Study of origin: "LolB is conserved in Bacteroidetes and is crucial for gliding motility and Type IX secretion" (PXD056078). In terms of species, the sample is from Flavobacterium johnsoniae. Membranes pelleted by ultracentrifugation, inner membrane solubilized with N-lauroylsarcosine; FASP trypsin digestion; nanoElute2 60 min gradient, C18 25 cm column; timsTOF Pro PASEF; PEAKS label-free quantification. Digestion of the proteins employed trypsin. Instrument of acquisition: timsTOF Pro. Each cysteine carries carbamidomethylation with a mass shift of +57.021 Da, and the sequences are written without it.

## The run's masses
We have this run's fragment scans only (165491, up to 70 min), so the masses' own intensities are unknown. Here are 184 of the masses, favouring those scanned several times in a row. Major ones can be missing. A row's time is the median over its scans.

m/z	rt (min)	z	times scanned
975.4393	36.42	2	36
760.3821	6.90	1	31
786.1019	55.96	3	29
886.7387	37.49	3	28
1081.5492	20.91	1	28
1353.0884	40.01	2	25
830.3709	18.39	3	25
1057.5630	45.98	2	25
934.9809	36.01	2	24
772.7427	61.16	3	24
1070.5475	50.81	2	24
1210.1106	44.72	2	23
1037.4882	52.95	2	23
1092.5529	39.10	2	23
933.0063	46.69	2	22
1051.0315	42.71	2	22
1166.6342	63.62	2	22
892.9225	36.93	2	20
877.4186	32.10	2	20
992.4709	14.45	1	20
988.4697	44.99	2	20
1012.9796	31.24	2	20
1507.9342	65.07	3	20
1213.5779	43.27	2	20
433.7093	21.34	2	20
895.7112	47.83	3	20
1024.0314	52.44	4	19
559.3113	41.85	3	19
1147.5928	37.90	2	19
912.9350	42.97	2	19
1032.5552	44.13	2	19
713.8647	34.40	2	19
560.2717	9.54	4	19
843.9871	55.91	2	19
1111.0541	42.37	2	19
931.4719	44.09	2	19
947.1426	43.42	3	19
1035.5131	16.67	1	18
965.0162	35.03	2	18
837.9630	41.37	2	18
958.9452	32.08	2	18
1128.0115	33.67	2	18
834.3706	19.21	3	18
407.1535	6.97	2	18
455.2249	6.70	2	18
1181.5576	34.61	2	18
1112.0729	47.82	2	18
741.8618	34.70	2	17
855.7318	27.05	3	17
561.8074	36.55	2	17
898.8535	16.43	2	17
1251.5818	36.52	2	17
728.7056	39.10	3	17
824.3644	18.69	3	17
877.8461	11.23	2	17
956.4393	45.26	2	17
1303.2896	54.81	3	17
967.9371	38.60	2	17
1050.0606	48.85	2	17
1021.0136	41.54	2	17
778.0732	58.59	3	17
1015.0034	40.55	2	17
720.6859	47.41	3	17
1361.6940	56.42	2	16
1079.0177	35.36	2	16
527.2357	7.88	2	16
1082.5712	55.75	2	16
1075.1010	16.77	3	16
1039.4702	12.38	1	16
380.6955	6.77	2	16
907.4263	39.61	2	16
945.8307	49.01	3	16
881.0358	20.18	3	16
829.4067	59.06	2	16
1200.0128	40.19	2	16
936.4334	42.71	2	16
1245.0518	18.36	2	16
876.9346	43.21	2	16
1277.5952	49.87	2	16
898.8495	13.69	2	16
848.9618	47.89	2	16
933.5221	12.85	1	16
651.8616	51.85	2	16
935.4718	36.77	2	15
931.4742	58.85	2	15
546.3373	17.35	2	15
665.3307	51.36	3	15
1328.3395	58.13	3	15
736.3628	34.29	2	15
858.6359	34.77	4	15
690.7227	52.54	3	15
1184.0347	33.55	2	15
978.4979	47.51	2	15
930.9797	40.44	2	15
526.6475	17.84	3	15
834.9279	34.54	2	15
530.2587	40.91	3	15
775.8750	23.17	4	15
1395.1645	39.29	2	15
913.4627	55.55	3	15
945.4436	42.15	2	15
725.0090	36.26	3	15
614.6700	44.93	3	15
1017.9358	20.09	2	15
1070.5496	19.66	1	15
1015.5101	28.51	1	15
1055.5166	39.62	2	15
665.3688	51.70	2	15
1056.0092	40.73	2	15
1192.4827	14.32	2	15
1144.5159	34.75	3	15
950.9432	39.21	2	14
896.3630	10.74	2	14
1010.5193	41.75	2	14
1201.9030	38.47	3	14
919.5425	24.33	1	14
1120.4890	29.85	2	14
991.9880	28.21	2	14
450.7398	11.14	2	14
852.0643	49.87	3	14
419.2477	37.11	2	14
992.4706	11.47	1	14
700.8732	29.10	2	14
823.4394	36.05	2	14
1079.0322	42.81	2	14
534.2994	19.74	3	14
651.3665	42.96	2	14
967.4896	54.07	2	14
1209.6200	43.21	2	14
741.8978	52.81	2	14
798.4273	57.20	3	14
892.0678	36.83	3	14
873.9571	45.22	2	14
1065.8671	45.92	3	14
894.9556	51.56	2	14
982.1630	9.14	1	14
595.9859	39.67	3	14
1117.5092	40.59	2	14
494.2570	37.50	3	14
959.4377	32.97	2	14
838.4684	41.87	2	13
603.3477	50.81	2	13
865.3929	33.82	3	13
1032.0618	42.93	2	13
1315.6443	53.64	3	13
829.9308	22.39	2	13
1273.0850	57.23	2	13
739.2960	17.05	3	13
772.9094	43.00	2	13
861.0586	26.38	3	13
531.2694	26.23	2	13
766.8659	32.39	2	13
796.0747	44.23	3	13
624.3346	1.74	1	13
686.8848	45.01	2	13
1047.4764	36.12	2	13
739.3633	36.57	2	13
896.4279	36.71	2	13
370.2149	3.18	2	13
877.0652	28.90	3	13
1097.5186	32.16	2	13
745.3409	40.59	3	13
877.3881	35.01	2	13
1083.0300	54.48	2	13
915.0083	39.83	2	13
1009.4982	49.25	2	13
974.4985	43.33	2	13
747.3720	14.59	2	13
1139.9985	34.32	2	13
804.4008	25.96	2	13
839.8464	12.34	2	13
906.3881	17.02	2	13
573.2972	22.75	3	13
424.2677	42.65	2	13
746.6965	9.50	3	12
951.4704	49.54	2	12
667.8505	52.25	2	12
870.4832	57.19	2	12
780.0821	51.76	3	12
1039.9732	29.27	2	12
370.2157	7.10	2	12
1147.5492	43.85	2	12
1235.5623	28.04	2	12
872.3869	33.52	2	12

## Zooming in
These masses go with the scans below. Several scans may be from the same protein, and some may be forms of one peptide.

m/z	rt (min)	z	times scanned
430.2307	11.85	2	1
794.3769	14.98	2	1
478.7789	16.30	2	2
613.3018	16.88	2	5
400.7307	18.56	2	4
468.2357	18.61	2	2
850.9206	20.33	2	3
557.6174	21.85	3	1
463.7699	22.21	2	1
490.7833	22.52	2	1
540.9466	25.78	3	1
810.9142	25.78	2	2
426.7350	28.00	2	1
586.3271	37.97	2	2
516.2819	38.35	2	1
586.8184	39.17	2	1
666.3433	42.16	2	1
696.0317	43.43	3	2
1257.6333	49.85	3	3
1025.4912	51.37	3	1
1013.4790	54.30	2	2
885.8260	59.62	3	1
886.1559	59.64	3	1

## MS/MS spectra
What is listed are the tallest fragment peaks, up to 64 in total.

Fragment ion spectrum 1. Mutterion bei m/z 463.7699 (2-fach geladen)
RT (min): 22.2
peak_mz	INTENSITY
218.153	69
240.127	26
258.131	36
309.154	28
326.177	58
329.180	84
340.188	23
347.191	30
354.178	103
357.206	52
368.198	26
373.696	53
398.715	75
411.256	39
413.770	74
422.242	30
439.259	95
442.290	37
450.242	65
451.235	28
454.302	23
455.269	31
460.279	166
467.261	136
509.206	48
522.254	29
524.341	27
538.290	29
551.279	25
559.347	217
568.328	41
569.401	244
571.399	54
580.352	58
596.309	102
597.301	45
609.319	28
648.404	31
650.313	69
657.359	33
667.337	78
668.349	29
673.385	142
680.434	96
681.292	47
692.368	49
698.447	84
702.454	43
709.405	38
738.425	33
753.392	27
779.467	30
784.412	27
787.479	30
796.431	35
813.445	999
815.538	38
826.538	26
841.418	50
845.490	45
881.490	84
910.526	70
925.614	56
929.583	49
Peptide candidates: {"LGT[Dehydrated]NVIEAK": "fairly high, 90%"}
From: Energy-dependent translational throttle protein EttA (ettA, A0A1M5SNN9)
Fragment assignments: 218.153 -> y2, 329.180 -> y3-18, 347.191 -> y3, 354.178 -> internal GT[Dehydrated]NV, 368.198 -> b4, 398.715 -> y8-17^2+, 450.242 -> b5-17, 460.279 -> y4, 467.261 -> b5, 559.347 -> y5, 580.352 -> b6, 673.385 -> y6, 692.368 -> b7-17, 738.425 -> y7-18, 796.431 -> y8-17, 813.445 -> y8

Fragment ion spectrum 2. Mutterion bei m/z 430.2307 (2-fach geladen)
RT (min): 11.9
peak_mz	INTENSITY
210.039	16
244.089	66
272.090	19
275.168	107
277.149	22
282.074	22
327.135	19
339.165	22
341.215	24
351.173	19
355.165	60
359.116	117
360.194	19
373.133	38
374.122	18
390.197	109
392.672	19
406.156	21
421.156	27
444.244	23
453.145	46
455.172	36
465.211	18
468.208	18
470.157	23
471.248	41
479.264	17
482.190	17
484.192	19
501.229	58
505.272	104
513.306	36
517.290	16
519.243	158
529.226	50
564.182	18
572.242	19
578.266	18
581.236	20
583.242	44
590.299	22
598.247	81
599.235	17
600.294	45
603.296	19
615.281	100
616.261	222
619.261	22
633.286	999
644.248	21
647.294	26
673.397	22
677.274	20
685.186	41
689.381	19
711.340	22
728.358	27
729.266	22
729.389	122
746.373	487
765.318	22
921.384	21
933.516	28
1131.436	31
Peptide candidates: {"LLNEDQK": "high, 99%"}
From: Energy-dependent translational throttle protein EttA (ettA, A0A1M5SNN9)
Fragment assignments: 275.168 -> y2, 341.215 -> b3, 373.133 -> internal EDQ, 390.197 -> y3, 501.229 -> y4-18, 519.243 -> y4, 615.281 -> y5-18, 616.261 -> y5-17, 633.286 -> y5, 728.358 -> y6-18, 746.373 -> y6

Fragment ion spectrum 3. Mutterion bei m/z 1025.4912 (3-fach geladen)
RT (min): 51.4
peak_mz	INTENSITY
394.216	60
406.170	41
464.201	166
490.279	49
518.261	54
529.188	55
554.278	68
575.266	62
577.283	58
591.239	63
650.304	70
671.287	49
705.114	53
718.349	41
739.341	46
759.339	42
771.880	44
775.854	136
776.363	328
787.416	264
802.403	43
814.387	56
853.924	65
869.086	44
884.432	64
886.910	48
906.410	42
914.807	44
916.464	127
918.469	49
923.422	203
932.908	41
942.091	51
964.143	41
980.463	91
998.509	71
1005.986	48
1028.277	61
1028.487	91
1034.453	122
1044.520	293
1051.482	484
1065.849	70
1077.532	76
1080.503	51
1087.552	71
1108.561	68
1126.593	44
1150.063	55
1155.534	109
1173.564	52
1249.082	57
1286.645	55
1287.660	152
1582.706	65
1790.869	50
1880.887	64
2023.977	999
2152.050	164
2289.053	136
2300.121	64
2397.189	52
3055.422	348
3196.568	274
Peptide candidates: {"NYQGDVVFQPGYTVGYLEQEPILDDSK": "fairly high, 90%"}
From: Energy-dependent translational throttle protein EttA (ettA, A0A1M5SNN9)
Fragment assignments: 394.216 -> y7^2+, 406.170 -> b3, 464.201 -> y4, 518.261 -> internal PGYTV, 554.278 -> internal PILDD, 577.283 -> y5, 759.339 -> b7-17, 776.363 -> b7, 787.416 -> y7, 853.924 -> y15^2+, 906.410 -> b8-17, 916.464 -> y8, 923.422 -> b8, 1034.453 -> b9-17, 1044.520 -> y9, 1051.482 -> b9, 1150.063 -> y20^2+, 1155.534 -> y10-18, 1173.564 -> y10, 1286.645 -> y11, 2023.977 -> y18, 2152.050 -> y19

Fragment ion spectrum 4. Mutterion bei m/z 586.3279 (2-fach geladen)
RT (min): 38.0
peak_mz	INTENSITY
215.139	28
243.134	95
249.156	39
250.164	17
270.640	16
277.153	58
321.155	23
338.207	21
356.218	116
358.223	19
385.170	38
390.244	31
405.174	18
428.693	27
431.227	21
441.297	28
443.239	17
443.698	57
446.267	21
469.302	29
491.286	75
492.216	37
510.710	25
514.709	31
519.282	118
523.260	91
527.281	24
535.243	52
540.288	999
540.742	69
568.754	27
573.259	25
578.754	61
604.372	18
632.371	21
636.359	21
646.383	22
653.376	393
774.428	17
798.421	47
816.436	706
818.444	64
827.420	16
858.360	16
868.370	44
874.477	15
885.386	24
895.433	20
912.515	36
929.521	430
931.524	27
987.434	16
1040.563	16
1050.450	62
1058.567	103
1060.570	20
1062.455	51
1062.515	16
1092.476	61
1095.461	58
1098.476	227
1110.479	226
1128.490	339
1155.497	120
Peptide candidates: {"LEIYIPNGPR": "high, 99%"}
From: Energy-dependent translational throttle protein EttA (ettA, A0A1M5SNN9)
Fragment assignments: 215.139 -> a2, 243.134 -> b2, 277.153 -> internal IY, 338.207 -> b3-18, 356.218 -> b3, 443.239 -> y4, 491.286 -> a4, 519.282 -> b4, 523.260 -> y5-17, 540.288 -> y5, 604.372 -> a5, 632.371 -> b5, 653.376 -> y6, 816.436 -> y7, 929.521 -> y8, 1040.563 -> y9-18, 1058.567 -> y9

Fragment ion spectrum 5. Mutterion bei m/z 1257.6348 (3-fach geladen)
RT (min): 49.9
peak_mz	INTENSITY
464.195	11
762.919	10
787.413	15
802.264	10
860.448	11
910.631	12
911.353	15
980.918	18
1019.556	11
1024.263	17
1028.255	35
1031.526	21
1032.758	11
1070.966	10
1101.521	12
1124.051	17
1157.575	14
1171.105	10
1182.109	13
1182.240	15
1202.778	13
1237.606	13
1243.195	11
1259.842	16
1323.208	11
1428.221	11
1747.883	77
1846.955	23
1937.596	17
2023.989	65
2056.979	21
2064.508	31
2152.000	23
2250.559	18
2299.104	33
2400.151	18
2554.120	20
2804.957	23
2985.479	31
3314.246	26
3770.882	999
Compared with scan 3, this peptide measures about 696.43 Da heavier. The peaks in common include scan 3's y4, y7 and y18. Moved by the same mass: scan 3's b9 to 1747.883 (b16 here).
Peptide candidates: {"IIAGVDKNYQGDVVFQPGYTVGYLEQEPILDDSK": "low, 60%"}
From: Energy-dependent translational throttle protein EttA (ettA, A0A1M5SNN9), if the peptide is right
Fragment assignments: 464.195 -> y4, 787.413 -> y7, 1124.051 -> b21-18^2+, 1182.240 -> y32^3+, 1428.221 -> b26^2+, 1747.883 -> b16, 2023.989 -> y18, 2152.000 -> y19, 2299.104 -> y20

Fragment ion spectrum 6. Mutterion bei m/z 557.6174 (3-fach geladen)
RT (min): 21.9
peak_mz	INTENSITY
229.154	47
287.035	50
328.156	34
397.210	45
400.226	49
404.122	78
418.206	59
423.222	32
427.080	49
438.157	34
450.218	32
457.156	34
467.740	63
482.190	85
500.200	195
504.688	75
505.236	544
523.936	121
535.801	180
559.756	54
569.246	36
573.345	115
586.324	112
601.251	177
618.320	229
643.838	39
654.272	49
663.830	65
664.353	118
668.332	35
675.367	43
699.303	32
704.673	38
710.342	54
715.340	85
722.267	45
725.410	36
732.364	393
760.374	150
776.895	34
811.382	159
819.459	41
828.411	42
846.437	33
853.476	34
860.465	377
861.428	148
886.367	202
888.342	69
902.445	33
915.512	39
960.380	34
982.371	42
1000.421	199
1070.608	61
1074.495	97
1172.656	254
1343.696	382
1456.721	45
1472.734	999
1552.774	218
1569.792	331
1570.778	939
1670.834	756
Peptide candidates: {"TPEGDTPIKNLSGGER": "high, 99%"}
From: Energy-dependent translational throttle protein EttA (ettA, A0A1M5SNN9)
Fragment assignments: 328.156 -> b3, 418.206 -> y4, 482.190 -> b5-18, 500.200 -> b5, 505.236 -> y5, 523.936 -> y15^3+, 535.801 -> y10^2+, 586.324 -> y11^2+, 601.251 -> b6, 618.320 -> y6, 643.838 -> y12^2+, 663.830 -> y13-17^2+, 715.340 -> y7-17, 732.364 -> y7, 776.895 -> y15-17^2+, 811.382 -> b8, 860.465 -> y8, 1070.608 -> y10, 1343.696 -> y13, 1472.734 -> y14, 1552.774 -> y15-17, 1569.792 -> y15, 1670.834 -> parent

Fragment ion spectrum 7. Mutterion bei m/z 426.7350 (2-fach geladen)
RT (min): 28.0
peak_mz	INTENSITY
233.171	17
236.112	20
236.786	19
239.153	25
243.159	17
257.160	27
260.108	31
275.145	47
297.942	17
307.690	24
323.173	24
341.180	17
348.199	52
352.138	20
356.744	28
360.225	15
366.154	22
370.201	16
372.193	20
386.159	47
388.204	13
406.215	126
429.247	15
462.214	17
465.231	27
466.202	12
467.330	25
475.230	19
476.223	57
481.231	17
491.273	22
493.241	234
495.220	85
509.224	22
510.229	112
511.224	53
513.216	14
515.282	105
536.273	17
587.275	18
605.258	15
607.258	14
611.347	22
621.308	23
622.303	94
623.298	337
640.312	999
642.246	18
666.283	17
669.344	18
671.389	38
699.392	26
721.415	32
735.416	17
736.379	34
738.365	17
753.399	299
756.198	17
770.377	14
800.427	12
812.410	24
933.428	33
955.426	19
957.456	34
Peptide candidates: {"VIFSMQK": "high, 99%"}
From: Energy-dependent translational throttle protein EttA (ettA, A0A1M5SNN9)
Fragment assignments: 257.160 -> y2-18, 260.108 -> internal MQ, 360.225 -> b3, 388.204 -> y3-18, 406.215 -> y3, 429.247 -> b4-18, 475.230 -> y4-18, 476.223 -> y4-17, 493.241 -> y4, 622.303 -> y5-18, 623.298 -> y5-17, 640.312 -> y5, 736.379 -> y6-17, 753.399 -> y6

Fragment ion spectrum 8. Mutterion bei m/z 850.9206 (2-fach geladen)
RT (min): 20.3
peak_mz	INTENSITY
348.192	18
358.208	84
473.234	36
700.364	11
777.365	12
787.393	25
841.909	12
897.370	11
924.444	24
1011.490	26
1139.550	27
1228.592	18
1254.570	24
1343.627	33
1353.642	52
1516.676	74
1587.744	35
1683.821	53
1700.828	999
Peptide candidates: {"IAYVDQSHSNIDPNK": "high, 99%"}
From: Energy-dependent translational throttle protein EttA (ettA, A0A1M5SNN9)
Fragment assignments: 348.192 -> b3, 358.208 -> y3, 473.234 -> y4, 700.364 -> y6, 777.365 -> b7, 787.393 -> y7, 841.909 -> parent-18^2+, 924.444 -> y8, 1011.490 -> y9, 1139.550 -> y10, 1228.592 -> b11, 1254.570 -> y11, 1343.627 -> b12, 1353.642 -> y12, 1516.676 -> y13, 1587.744 -> y14, 1700.828 -> parent

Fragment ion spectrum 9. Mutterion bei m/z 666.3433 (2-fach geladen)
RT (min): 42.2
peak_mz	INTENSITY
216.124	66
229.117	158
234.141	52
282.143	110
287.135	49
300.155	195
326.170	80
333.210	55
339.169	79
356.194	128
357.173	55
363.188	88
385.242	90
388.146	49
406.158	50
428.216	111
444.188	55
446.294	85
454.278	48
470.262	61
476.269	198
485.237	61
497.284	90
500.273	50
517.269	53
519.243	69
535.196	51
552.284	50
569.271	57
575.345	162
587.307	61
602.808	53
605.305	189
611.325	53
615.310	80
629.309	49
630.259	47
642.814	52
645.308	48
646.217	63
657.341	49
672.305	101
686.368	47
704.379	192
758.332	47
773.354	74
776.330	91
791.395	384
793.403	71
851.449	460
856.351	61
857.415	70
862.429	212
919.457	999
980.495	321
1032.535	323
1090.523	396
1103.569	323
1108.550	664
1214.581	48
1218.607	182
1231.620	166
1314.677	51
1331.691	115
Peptide candidates: {"IDALGAWEIDTK": "high, 99%"}
From: Energy-dependent translational throttle protein EttA (ettA, A0A1M5SNN9)
Fragment assignments: 229.117 -> b2, 282.143 -> b3-18, 300.155 -> b3, 363.188 -> y3, 444.188 -> internal GAWE, 470.262 -> b5, 476.269 -> y4, 552.284 -> y10^2+, 587.307 -> y5-18, 605.305 -> y5, 657.341 -> parent-18^2+, 791.395 -> y6, 862.429 -> y7, 919.457 -> y8, 1032.535 -> y9, 1103.569 -> y10, 1218.607 -> y11, 1331.691 -> parent

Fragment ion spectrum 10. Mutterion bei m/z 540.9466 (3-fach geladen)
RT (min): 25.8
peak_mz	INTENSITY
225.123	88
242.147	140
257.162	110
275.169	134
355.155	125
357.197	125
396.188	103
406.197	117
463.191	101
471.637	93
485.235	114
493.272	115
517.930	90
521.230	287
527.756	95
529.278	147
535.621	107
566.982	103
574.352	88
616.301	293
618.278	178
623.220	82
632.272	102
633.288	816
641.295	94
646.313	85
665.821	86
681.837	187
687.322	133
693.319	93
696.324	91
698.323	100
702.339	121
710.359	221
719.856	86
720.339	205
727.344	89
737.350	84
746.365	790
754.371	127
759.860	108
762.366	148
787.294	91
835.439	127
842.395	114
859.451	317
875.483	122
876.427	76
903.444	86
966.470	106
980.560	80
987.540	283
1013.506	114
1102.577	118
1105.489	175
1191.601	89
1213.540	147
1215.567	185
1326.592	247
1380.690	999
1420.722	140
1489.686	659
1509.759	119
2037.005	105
Compared with scan 2, this peptide measures about 761.37 Da heavier. Recurring here: scan 2's y2, y5 and y6. Shifted by that mass: that scan's b3 to 1102.577 (b9 here).
Peptide candidates: {"LQNYDKLLNEDQK": "high, 99%"}
From: Energy-dependent translational throttle protein EttA (ettA, A0A1M5SNN9)
Fragment assignments: 225.123 -> b2-17, 242.147 -> b2, 275.169 -> y2, 521.230 -> internal NYDK, 633.288 -> y5, 681.837 -> y11-17^2+, 746.365 -> y6, 754.371 -> y12^2+, 762.366 -> b6, 859.451 -> y7, 987.540 -> y8, 1102.577 -> b9

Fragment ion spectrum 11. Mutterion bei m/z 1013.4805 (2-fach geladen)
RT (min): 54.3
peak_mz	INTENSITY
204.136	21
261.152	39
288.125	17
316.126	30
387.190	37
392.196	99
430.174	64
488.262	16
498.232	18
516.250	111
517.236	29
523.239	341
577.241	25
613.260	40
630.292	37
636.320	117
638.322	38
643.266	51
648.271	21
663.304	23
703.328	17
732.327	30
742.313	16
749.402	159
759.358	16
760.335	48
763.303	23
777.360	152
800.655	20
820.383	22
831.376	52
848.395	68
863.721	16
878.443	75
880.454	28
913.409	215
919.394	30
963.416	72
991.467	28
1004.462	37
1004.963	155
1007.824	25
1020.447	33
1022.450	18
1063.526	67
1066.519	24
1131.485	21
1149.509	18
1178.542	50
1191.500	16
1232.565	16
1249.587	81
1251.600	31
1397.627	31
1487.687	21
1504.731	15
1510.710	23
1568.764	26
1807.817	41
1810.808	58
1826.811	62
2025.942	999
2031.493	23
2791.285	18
Peptide candidates: {"SIWENFADGQELIMMGGK": "high, 99%"}
From: Energy-dependent translational throttle protein EttA (ettA, A0A1M5SNN9)
Fragment assignments: 204.136 -> y2, 261.152 -> y3, 392.196 -> y4, 430.174 -> internal WEN, 498.232 -> b4-18, 516.250 -> b4, 523.239 -> y5, 577.241 -> internal WENF, 613.260 -> b5-17, 630.292 -> b5, 636.320 -> y6, 749.402 -> y7, 759.358 -> b6-18, 760.335 -> b6-17, 777.360 -> b6, 820.383 -> y15^2+, 831.376 -> b7-17, 848.395 -> b7, 878.443 -> y8, 913.409 -> y16^2+, 963.416 -> b8, 1004.462 -> parent-18^2+, 1004.963 -> parent-17^2+, 1020.447 -> b9, 1063.526 -> y10, 1131.485 -> b10-17, 1178.542 -> y11, 1232.565 -> y12-17, 1249.587 -> y12, 1510.710 -> y14, 1807.817 -> y16-18, 2025.942 -> parent

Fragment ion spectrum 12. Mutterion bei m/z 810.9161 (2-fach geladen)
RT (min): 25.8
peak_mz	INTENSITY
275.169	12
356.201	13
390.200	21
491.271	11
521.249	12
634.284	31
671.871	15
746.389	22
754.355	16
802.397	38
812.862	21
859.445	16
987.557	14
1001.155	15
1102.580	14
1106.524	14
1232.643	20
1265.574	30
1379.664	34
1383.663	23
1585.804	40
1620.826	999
The same neutral mass as scan 10, at another charge and at about the same time. The peaks in common include that scan's b9, y2, y7, y8 and y12^2+.
Peptide candidates: {"LQNYDKLLNEDQK": "fairly high, 90%"}
From: Energy-dependent translational throttle protein EttA (ettA, A0A1M5SNN9)
Fragment assignments: 275.169 -> y2, 390.200 -> y3, 634.284 -> b5, 754.355 -> y12^2+, 802.397 -> parent-17^2+, 859.445 -> y7, 987.557 -> y8, 1102.580 -> b9, 1379.664 -> y11

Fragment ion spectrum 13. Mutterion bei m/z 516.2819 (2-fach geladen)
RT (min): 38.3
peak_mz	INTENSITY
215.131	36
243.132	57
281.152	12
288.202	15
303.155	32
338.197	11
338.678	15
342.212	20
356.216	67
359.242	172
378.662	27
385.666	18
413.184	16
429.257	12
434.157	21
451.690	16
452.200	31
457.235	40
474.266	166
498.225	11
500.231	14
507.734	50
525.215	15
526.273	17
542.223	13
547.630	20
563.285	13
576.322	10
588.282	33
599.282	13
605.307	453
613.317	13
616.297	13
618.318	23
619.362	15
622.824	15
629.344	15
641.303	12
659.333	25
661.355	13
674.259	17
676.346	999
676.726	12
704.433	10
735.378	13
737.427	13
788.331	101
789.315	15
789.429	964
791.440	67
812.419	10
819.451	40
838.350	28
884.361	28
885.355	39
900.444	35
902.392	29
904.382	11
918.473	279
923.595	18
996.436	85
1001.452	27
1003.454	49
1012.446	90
Peptide candidates: {"LEIAMDALR": "high, 99%"}
From: Energy-dependent translational throttle protein EttA (ettA, A0A1M5SNN9)
Fragment assignments: 243.132 -> b2, 288.202 -> y2, 303.155 -> y5^2+, 338.678 -> y6^2+, 342.212 -> y3-17, 356.216 -> b3, 359.242 -> y3, 457.235 -> y4-17, 474.266 -> y4, 588.282 -> y5-17, 605.307 -> y5, 676.346 -> y6, 789.429 -> y7, 900.444 -> y8-18, 918.473 -> y8

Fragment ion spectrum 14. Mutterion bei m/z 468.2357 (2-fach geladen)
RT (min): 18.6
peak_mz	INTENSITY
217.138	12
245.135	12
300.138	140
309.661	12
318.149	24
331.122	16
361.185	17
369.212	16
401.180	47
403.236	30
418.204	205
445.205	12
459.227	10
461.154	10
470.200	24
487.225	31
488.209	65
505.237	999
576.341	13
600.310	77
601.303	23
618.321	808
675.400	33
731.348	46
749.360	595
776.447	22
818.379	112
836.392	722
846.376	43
Peptide candidates: {"VSMLSGGER": "high, 99%"}
From: Energy-dependent translational throttle protein EttA (ettA, A0A1M5SNN9)
Fragment assignments: 300.138 -> b3-18, 309.661 -> y6^2+, 318.149 -> b3, 331.122 -> internal SGGE, 361.185 -> y3, 401.180 -> y4-17, 418.204 -> y4, 459.227 -> parent-18^2+, 487.225 -> y5-18, 488.209 -> y5-17, 505.237 -> y5, 600.310 -> y6-18, 618.321 -> y6, 731.348 -> y7-18, 749.360 -> y7, 818.379 -> y8-18, 836.392 -> y8

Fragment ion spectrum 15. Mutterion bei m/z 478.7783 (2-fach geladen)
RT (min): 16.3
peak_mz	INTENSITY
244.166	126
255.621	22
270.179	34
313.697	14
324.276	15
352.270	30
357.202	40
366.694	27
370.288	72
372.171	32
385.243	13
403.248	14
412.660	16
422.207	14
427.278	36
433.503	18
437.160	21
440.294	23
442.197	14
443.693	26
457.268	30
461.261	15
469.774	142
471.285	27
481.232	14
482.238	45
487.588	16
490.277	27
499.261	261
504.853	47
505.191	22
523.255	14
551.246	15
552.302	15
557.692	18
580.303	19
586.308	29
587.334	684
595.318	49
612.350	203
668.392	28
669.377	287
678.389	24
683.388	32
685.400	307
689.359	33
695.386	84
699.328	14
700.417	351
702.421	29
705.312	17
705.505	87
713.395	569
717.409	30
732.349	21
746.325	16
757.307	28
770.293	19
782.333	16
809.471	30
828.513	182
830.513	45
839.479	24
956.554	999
Peptide candidates: {"RLGGDLTPK": "fairly high, 85%"}
From: Energy-dependent translational throttle protein EttA (ettA, A0A1M5SNN9)
Fragment assignments: 244.166 -> y2, 357.202 -> b7^2+, 440.294 -> y4-18, 469.774 -> parent-18^2+, 482.238 -> b5-17, 499.261 -> b5, 595.318 -> b6-17, 612.350 -> b6, 685.400 -> a7, 695.386 -> b7-18, 713.395 -> b7, 956.554 -> parent

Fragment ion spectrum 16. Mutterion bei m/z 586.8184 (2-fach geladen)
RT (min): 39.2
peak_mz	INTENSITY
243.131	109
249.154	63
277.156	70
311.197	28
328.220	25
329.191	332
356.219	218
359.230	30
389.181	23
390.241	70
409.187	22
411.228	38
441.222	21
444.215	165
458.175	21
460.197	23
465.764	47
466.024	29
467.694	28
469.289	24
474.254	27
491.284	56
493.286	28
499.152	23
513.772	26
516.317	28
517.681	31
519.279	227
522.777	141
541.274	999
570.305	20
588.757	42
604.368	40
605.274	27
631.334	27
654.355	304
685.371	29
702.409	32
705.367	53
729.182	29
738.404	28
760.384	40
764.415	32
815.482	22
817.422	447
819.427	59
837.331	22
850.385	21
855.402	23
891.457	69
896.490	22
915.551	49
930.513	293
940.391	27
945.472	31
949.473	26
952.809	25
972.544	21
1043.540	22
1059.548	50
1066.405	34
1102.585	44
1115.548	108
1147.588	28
Relative to scan 4, the neutral mass is about 0.98 Da heavier. The peaks in common include that scan's b2, b3 and b4. Shifted by that mass: that scan's y4 to 444.215, y5 to 541.274, y6 to 654.355, y7 to 817.422, y8 to 930.513.
Peptide candidates: {"LEIYIPN[Deamidated]GPR": "high, 99%"}
From: Energy-dependent translational throttle protein EttA (ettA, A0A1M5SNN9)
Fragment assignments: 243.131 -> b2, 277.156 -> internal IY, 328.220 -> a3, 329.191 -> y3, 356.219 -> b3, 390.241 -> internal IYI, 444.215 -> y4, 465.764 -> y8^2+, 491.284 -> a4, 519.279 -> b4, 541.274 -> y5, 654.355 -> y6, 817.422 -> y7, 930.513 -> y8, 1059.548 -> y9

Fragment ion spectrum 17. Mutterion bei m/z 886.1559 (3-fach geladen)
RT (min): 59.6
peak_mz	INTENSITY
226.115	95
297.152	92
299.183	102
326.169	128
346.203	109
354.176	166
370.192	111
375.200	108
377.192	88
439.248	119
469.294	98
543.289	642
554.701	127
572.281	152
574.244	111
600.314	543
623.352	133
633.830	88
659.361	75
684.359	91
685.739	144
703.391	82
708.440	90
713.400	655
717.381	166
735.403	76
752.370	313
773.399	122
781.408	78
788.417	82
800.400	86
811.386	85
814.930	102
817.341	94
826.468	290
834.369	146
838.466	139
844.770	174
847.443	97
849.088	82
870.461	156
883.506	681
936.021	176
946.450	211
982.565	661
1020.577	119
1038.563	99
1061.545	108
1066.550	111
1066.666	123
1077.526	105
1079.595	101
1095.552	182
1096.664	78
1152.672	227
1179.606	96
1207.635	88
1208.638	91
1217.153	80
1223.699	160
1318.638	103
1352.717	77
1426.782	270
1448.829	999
Peptide candidates: {"LLYDNLN[Deamidated]FTLPQAGIVGIIGPNGAGK": "low, 45%", "LLYDN[Deamidated]LNFTLPQAGIVGIIGPNGAGK": "very low, 35%"}
These differ only in where the modification sits.
From: Energy-dependent translational throttle protein EttA (ettA, A0A1M5SNN9), if the peptide is right
Fragment assignments for the first candidate: 354.176 -> internal PQAG, 543.289 -> y6, 600.314 -> y7, 713.400 -> y8, 826.468 -> y9, 883.506 -> y10, 982.565 -> y11, 1077.526 -> b9-18, 1095.552 -> b9, 1152.672 -> y13, 1208.638 -> b10, 1223.699 -> y14, 1448.829 -> y16

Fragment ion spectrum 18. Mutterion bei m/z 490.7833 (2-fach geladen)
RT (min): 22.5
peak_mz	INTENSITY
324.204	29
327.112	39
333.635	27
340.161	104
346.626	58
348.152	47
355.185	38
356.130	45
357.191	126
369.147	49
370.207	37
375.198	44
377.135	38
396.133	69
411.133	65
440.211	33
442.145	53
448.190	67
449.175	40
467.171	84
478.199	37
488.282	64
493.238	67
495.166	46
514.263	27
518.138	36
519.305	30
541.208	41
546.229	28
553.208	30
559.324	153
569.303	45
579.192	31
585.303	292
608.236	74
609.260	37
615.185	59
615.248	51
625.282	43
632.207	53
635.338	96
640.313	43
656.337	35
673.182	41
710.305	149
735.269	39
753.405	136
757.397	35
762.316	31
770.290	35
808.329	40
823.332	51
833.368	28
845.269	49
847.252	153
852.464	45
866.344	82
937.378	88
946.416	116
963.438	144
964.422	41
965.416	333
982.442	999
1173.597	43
Compared with scan 7, this peptide measures about 128.10 Da heavier. Recurring here: scan 7's y4, y5 and y6.
Peptide candidates: {"KVIFSMQK": "fairly high, 90%"}
From: Energy-dependent translational throttle protein EttA (ettA, A0A1M5SNN9)
Fragment assignments: 493.238 -> y4, 640.313 -> y5, 753.405 -> y6, 852.464 -> y7

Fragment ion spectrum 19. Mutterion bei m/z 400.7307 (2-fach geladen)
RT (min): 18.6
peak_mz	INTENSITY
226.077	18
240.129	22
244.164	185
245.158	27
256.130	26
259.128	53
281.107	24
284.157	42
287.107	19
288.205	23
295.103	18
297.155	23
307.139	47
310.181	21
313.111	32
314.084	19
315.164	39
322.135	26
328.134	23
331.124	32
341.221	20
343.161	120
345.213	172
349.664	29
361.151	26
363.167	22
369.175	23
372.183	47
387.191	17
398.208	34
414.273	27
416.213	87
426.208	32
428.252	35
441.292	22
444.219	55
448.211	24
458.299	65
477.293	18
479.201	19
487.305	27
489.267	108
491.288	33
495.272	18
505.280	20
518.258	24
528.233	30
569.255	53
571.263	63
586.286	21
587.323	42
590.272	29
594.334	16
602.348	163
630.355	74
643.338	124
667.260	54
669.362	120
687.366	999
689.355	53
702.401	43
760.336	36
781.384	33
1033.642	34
Peptide candidates: {"LGGDLTPK": "high, 99%"}
From: Energy-dependent translational throttle protein EttA (ettA, A0A1M5SNN9)
Fragment assignments: 244.164 -> y2, 315.164 -> a4, 343.161 -> b4, 345.213 -> y3, 458.299 -> y4, 630.355 -> y6, 669.362 -> y7-18, 687.366 -> y7

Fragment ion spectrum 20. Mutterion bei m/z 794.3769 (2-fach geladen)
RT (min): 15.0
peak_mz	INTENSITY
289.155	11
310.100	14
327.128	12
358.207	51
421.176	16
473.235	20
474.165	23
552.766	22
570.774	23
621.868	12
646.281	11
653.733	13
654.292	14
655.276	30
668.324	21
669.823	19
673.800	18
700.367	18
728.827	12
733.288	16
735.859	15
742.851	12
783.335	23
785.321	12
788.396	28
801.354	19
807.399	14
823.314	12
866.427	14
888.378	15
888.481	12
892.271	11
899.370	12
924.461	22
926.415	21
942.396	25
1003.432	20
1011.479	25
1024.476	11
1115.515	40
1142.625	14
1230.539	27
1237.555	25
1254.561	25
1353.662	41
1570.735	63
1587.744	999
Relative to scan 8, the neutral mass is about 113.09 Da lighter. Recurring here: scan 8's y3, y4, y6, y8, y9, y11 and y12. Shifted by that mass: scan 8's b11 to 1115.515 (b10 here), b12 to 1230.539 (b11 here).
Peptide candidates: {"AYVDQSHSNIDPNK": "high, 99%"}
From: Energy-dependent translational throttle protein EttA (ettA, A0A1M5SNN9)
Fragment assignments: 358.207 -> y3, 473.235 -> y4, 646.281 -> b6-18, 668.324 -> y12-18^2+, 700.367 -> y6, 783.335 -> b7-18, 801.354 -> b7, 888.378 -> b8, 924.461 -> y8, 1011.479 -> y9, 1115.515 -> b10, 1230.539 -> b11, 1237.555 -> y11-17, 1254.561 -> y11, 1353.662 -> y12, 1587.744 -> parent

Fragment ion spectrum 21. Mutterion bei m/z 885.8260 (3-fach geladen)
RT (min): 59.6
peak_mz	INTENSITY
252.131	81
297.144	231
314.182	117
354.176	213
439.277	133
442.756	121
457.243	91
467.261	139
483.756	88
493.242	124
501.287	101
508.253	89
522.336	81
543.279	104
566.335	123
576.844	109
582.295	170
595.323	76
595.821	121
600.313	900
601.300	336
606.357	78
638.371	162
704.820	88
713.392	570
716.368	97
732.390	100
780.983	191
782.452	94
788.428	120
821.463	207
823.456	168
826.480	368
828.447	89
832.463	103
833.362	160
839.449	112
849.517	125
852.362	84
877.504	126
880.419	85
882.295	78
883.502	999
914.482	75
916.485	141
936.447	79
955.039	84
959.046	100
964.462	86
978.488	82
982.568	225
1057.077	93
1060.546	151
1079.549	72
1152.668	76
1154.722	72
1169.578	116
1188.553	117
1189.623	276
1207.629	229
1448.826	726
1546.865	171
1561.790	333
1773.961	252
Peptide candidates: {"LLYDNLNFTLPQAGIVGIIGPNGAGK": "fairly high, 90%"}
From: Energy-dependent translational throttle protein EttA (ettA, A0A1M5SNN9)
Fragment assignments: 314.182 -> y4-18, 354.176 -> internal PQAG, 467.261 -> internal PQAGI, 543.279 -> y6, 576.844 -> y13^2+, 600.313 -> y7, 601.300 -> b5-18, 713.392 -> y8, 732.390 -> b6, 823.456 -> y18-17^2+, 826.480 -> y9, 883.502 -> y10, 982.568 -> y11, 1152.668 -> y13, 1189.623 -> b10-18, 1207.629 -> b10, 1448.826 -> y16

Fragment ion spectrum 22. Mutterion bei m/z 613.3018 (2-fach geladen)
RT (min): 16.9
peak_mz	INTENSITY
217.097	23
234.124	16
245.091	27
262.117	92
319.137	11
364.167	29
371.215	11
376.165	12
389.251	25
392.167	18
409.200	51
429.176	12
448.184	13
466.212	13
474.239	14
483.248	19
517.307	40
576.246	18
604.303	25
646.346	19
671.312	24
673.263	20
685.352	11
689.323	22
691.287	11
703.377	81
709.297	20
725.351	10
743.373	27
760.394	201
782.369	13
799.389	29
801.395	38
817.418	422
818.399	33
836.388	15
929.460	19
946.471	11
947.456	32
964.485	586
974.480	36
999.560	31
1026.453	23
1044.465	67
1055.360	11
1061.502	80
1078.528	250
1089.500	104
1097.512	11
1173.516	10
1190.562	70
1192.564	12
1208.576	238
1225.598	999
Peptide candidates: {"FNFGGGEQNKK": "high, 99%"}
From: Energy-dependent translational throttle protein EttA (ettA, A0A1M5SNN9)
Fragment assignments: 234.124 -> a2, 245.091 -> b2-17, 262.117 -> b2, 389.251 -> y3, 392.167 -> b3-17, 429.176 -> internal GEQN, 466.212 -> b4, 474.239 -> y9-17^2+, 517.307 -> y4, 604.303 -> parent-18^2+, 646.346 -> y5, 685.352 -> y6-18, 691.287 -> b7-18, 703.377 -> y6, 709.297 -> b7, 743.373 -> y7-17, 760.394 -> y7, 817.418 -> y8, 946.471 -> y9-18, 947.456 -> y9-17, 964.485 -> y9, 1061.502 -> y10-17, 1078.528 -> y10, 1225.598 -> parent

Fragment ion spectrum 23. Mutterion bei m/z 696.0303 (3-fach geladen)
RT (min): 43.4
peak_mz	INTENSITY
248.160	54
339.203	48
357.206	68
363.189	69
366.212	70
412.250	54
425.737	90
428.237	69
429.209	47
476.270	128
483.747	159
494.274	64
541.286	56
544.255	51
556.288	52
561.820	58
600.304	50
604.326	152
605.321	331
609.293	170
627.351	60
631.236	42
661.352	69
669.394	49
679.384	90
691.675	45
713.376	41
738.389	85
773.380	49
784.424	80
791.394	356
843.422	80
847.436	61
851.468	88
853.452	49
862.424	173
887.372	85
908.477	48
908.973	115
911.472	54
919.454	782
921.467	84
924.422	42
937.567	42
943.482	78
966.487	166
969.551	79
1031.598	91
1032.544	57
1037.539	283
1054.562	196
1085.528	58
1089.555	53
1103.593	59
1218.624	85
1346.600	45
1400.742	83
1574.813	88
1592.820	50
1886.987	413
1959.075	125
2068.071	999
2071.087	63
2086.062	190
Compared with scan 9, this peptide measures about 754.40 Da heavier. The peaks in common include scan 9's y3, y4, y6, y7, y8, y9, y10 and y11. Moved by the same mass: that scan's b3 to 1054.562 (b10 here).
Peptide candidates: {"QAALQDKIDALGAWEIDTK": "high, 99%"}
From: Energy-dependent translational throttle protein EttA (ettA, A0A1M5SNN9)
Fragment assignments: 248.160 -> y2, 363.189 -> y3, 366.212 -> b4-18, 425.737 -> b8-18^2+, 476.270 -> y4, 483.747 -> b9-17^2+, 494.274 -> b5-18, 604.326 -> b12-17^2+, 605.321 -> y5, 609.293 -> b6-18, 738.389 -> b7-17, 773.380 -> y6-18, 791.394 -> y6, 843.422 -> y15-17^2+, 851.468 -> b8-17, 853.452 -> b16-18^2+, 862.424 -> y7, 908.477 -> y16^2+, 911.472 -> b17-17^2+, 919.454 -> y8, 966.487 -> b9-17, 1032.544 -> y9, 1037.539 -> b10-17, 1054.562 -> b10, 1103.593 -> y10, 1218.624 -> y11, 1574.813 -> y14, 1592.820 -> b15-18, 1886.987 -> y17

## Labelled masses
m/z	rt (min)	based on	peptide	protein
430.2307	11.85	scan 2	LLNEDQK	ettA
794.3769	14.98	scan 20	AYVDQSHSNIDPNK	ettA
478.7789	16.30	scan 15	RLGGDLTPK	ettA
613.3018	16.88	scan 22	FNFGGGEQNKK	ettA
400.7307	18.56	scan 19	LGGDLTPK	ettA
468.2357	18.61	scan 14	VSMLSGGER	ettA
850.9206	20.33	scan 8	IAYVDQSHSNIDPNK	ettA
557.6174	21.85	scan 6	TPEGDTPIKNLSGGER	ettA
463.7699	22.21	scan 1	LGT[Dehydrated]NVIEAK	ettA
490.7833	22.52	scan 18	KVIFSMQK	ettA
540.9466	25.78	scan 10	LQNYDKLLNEDQK	ettA
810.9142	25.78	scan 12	LQNYDKLLNEDQK	ettA
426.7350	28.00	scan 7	VIFSMQK	ettA
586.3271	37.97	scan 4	LEIYIPNGPR	ettA
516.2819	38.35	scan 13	LEIAMDALR	ettA
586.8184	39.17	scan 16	LEIYIPN[Deamidated]GPR	ettA
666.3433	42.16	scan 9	IDALGAWEIDTK	ettA
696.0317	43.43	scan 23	QAALQDKIDALGAWEIDTK	ettA
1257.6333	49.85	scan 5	IIAGVDKNYQGDVVFQPGYTVGYLEQEPILDDSK (uncertain)	ettA, if the peptide is right
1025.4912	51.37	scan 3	NYQGDVVFQPGYTVGYLEQEPILDDSK	ettA
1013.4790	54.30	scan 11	SIWENFADGQELIMMGGK	ettA
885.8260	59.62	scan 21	LLYDNLNFTLPQAGIVGIIGPNGAGK	ettA
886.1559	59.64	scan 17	LLYDNLN[Deamidated]FTLPQAGIVGIIGPNGAGK (only a guess)	ettA, if the peptide is right

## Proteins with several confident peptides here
- Scans 1, 2, 3, 4, 6, 7, 8, 9, 10, 11, 12, 13, 14, 15, 16, 18, 19, 20, 21, 22 and 23: 19 peptides of Energy-dependent translational throttle protein EttA (ettA, A0A1M5SNN9). These scans cover residues 6-13, 62-88, 134-177, 300-312, 318-336, 346-371, 397-429, 440-459 and 546-554 of its 563 residues. Scans 5 and 17 may belong here too.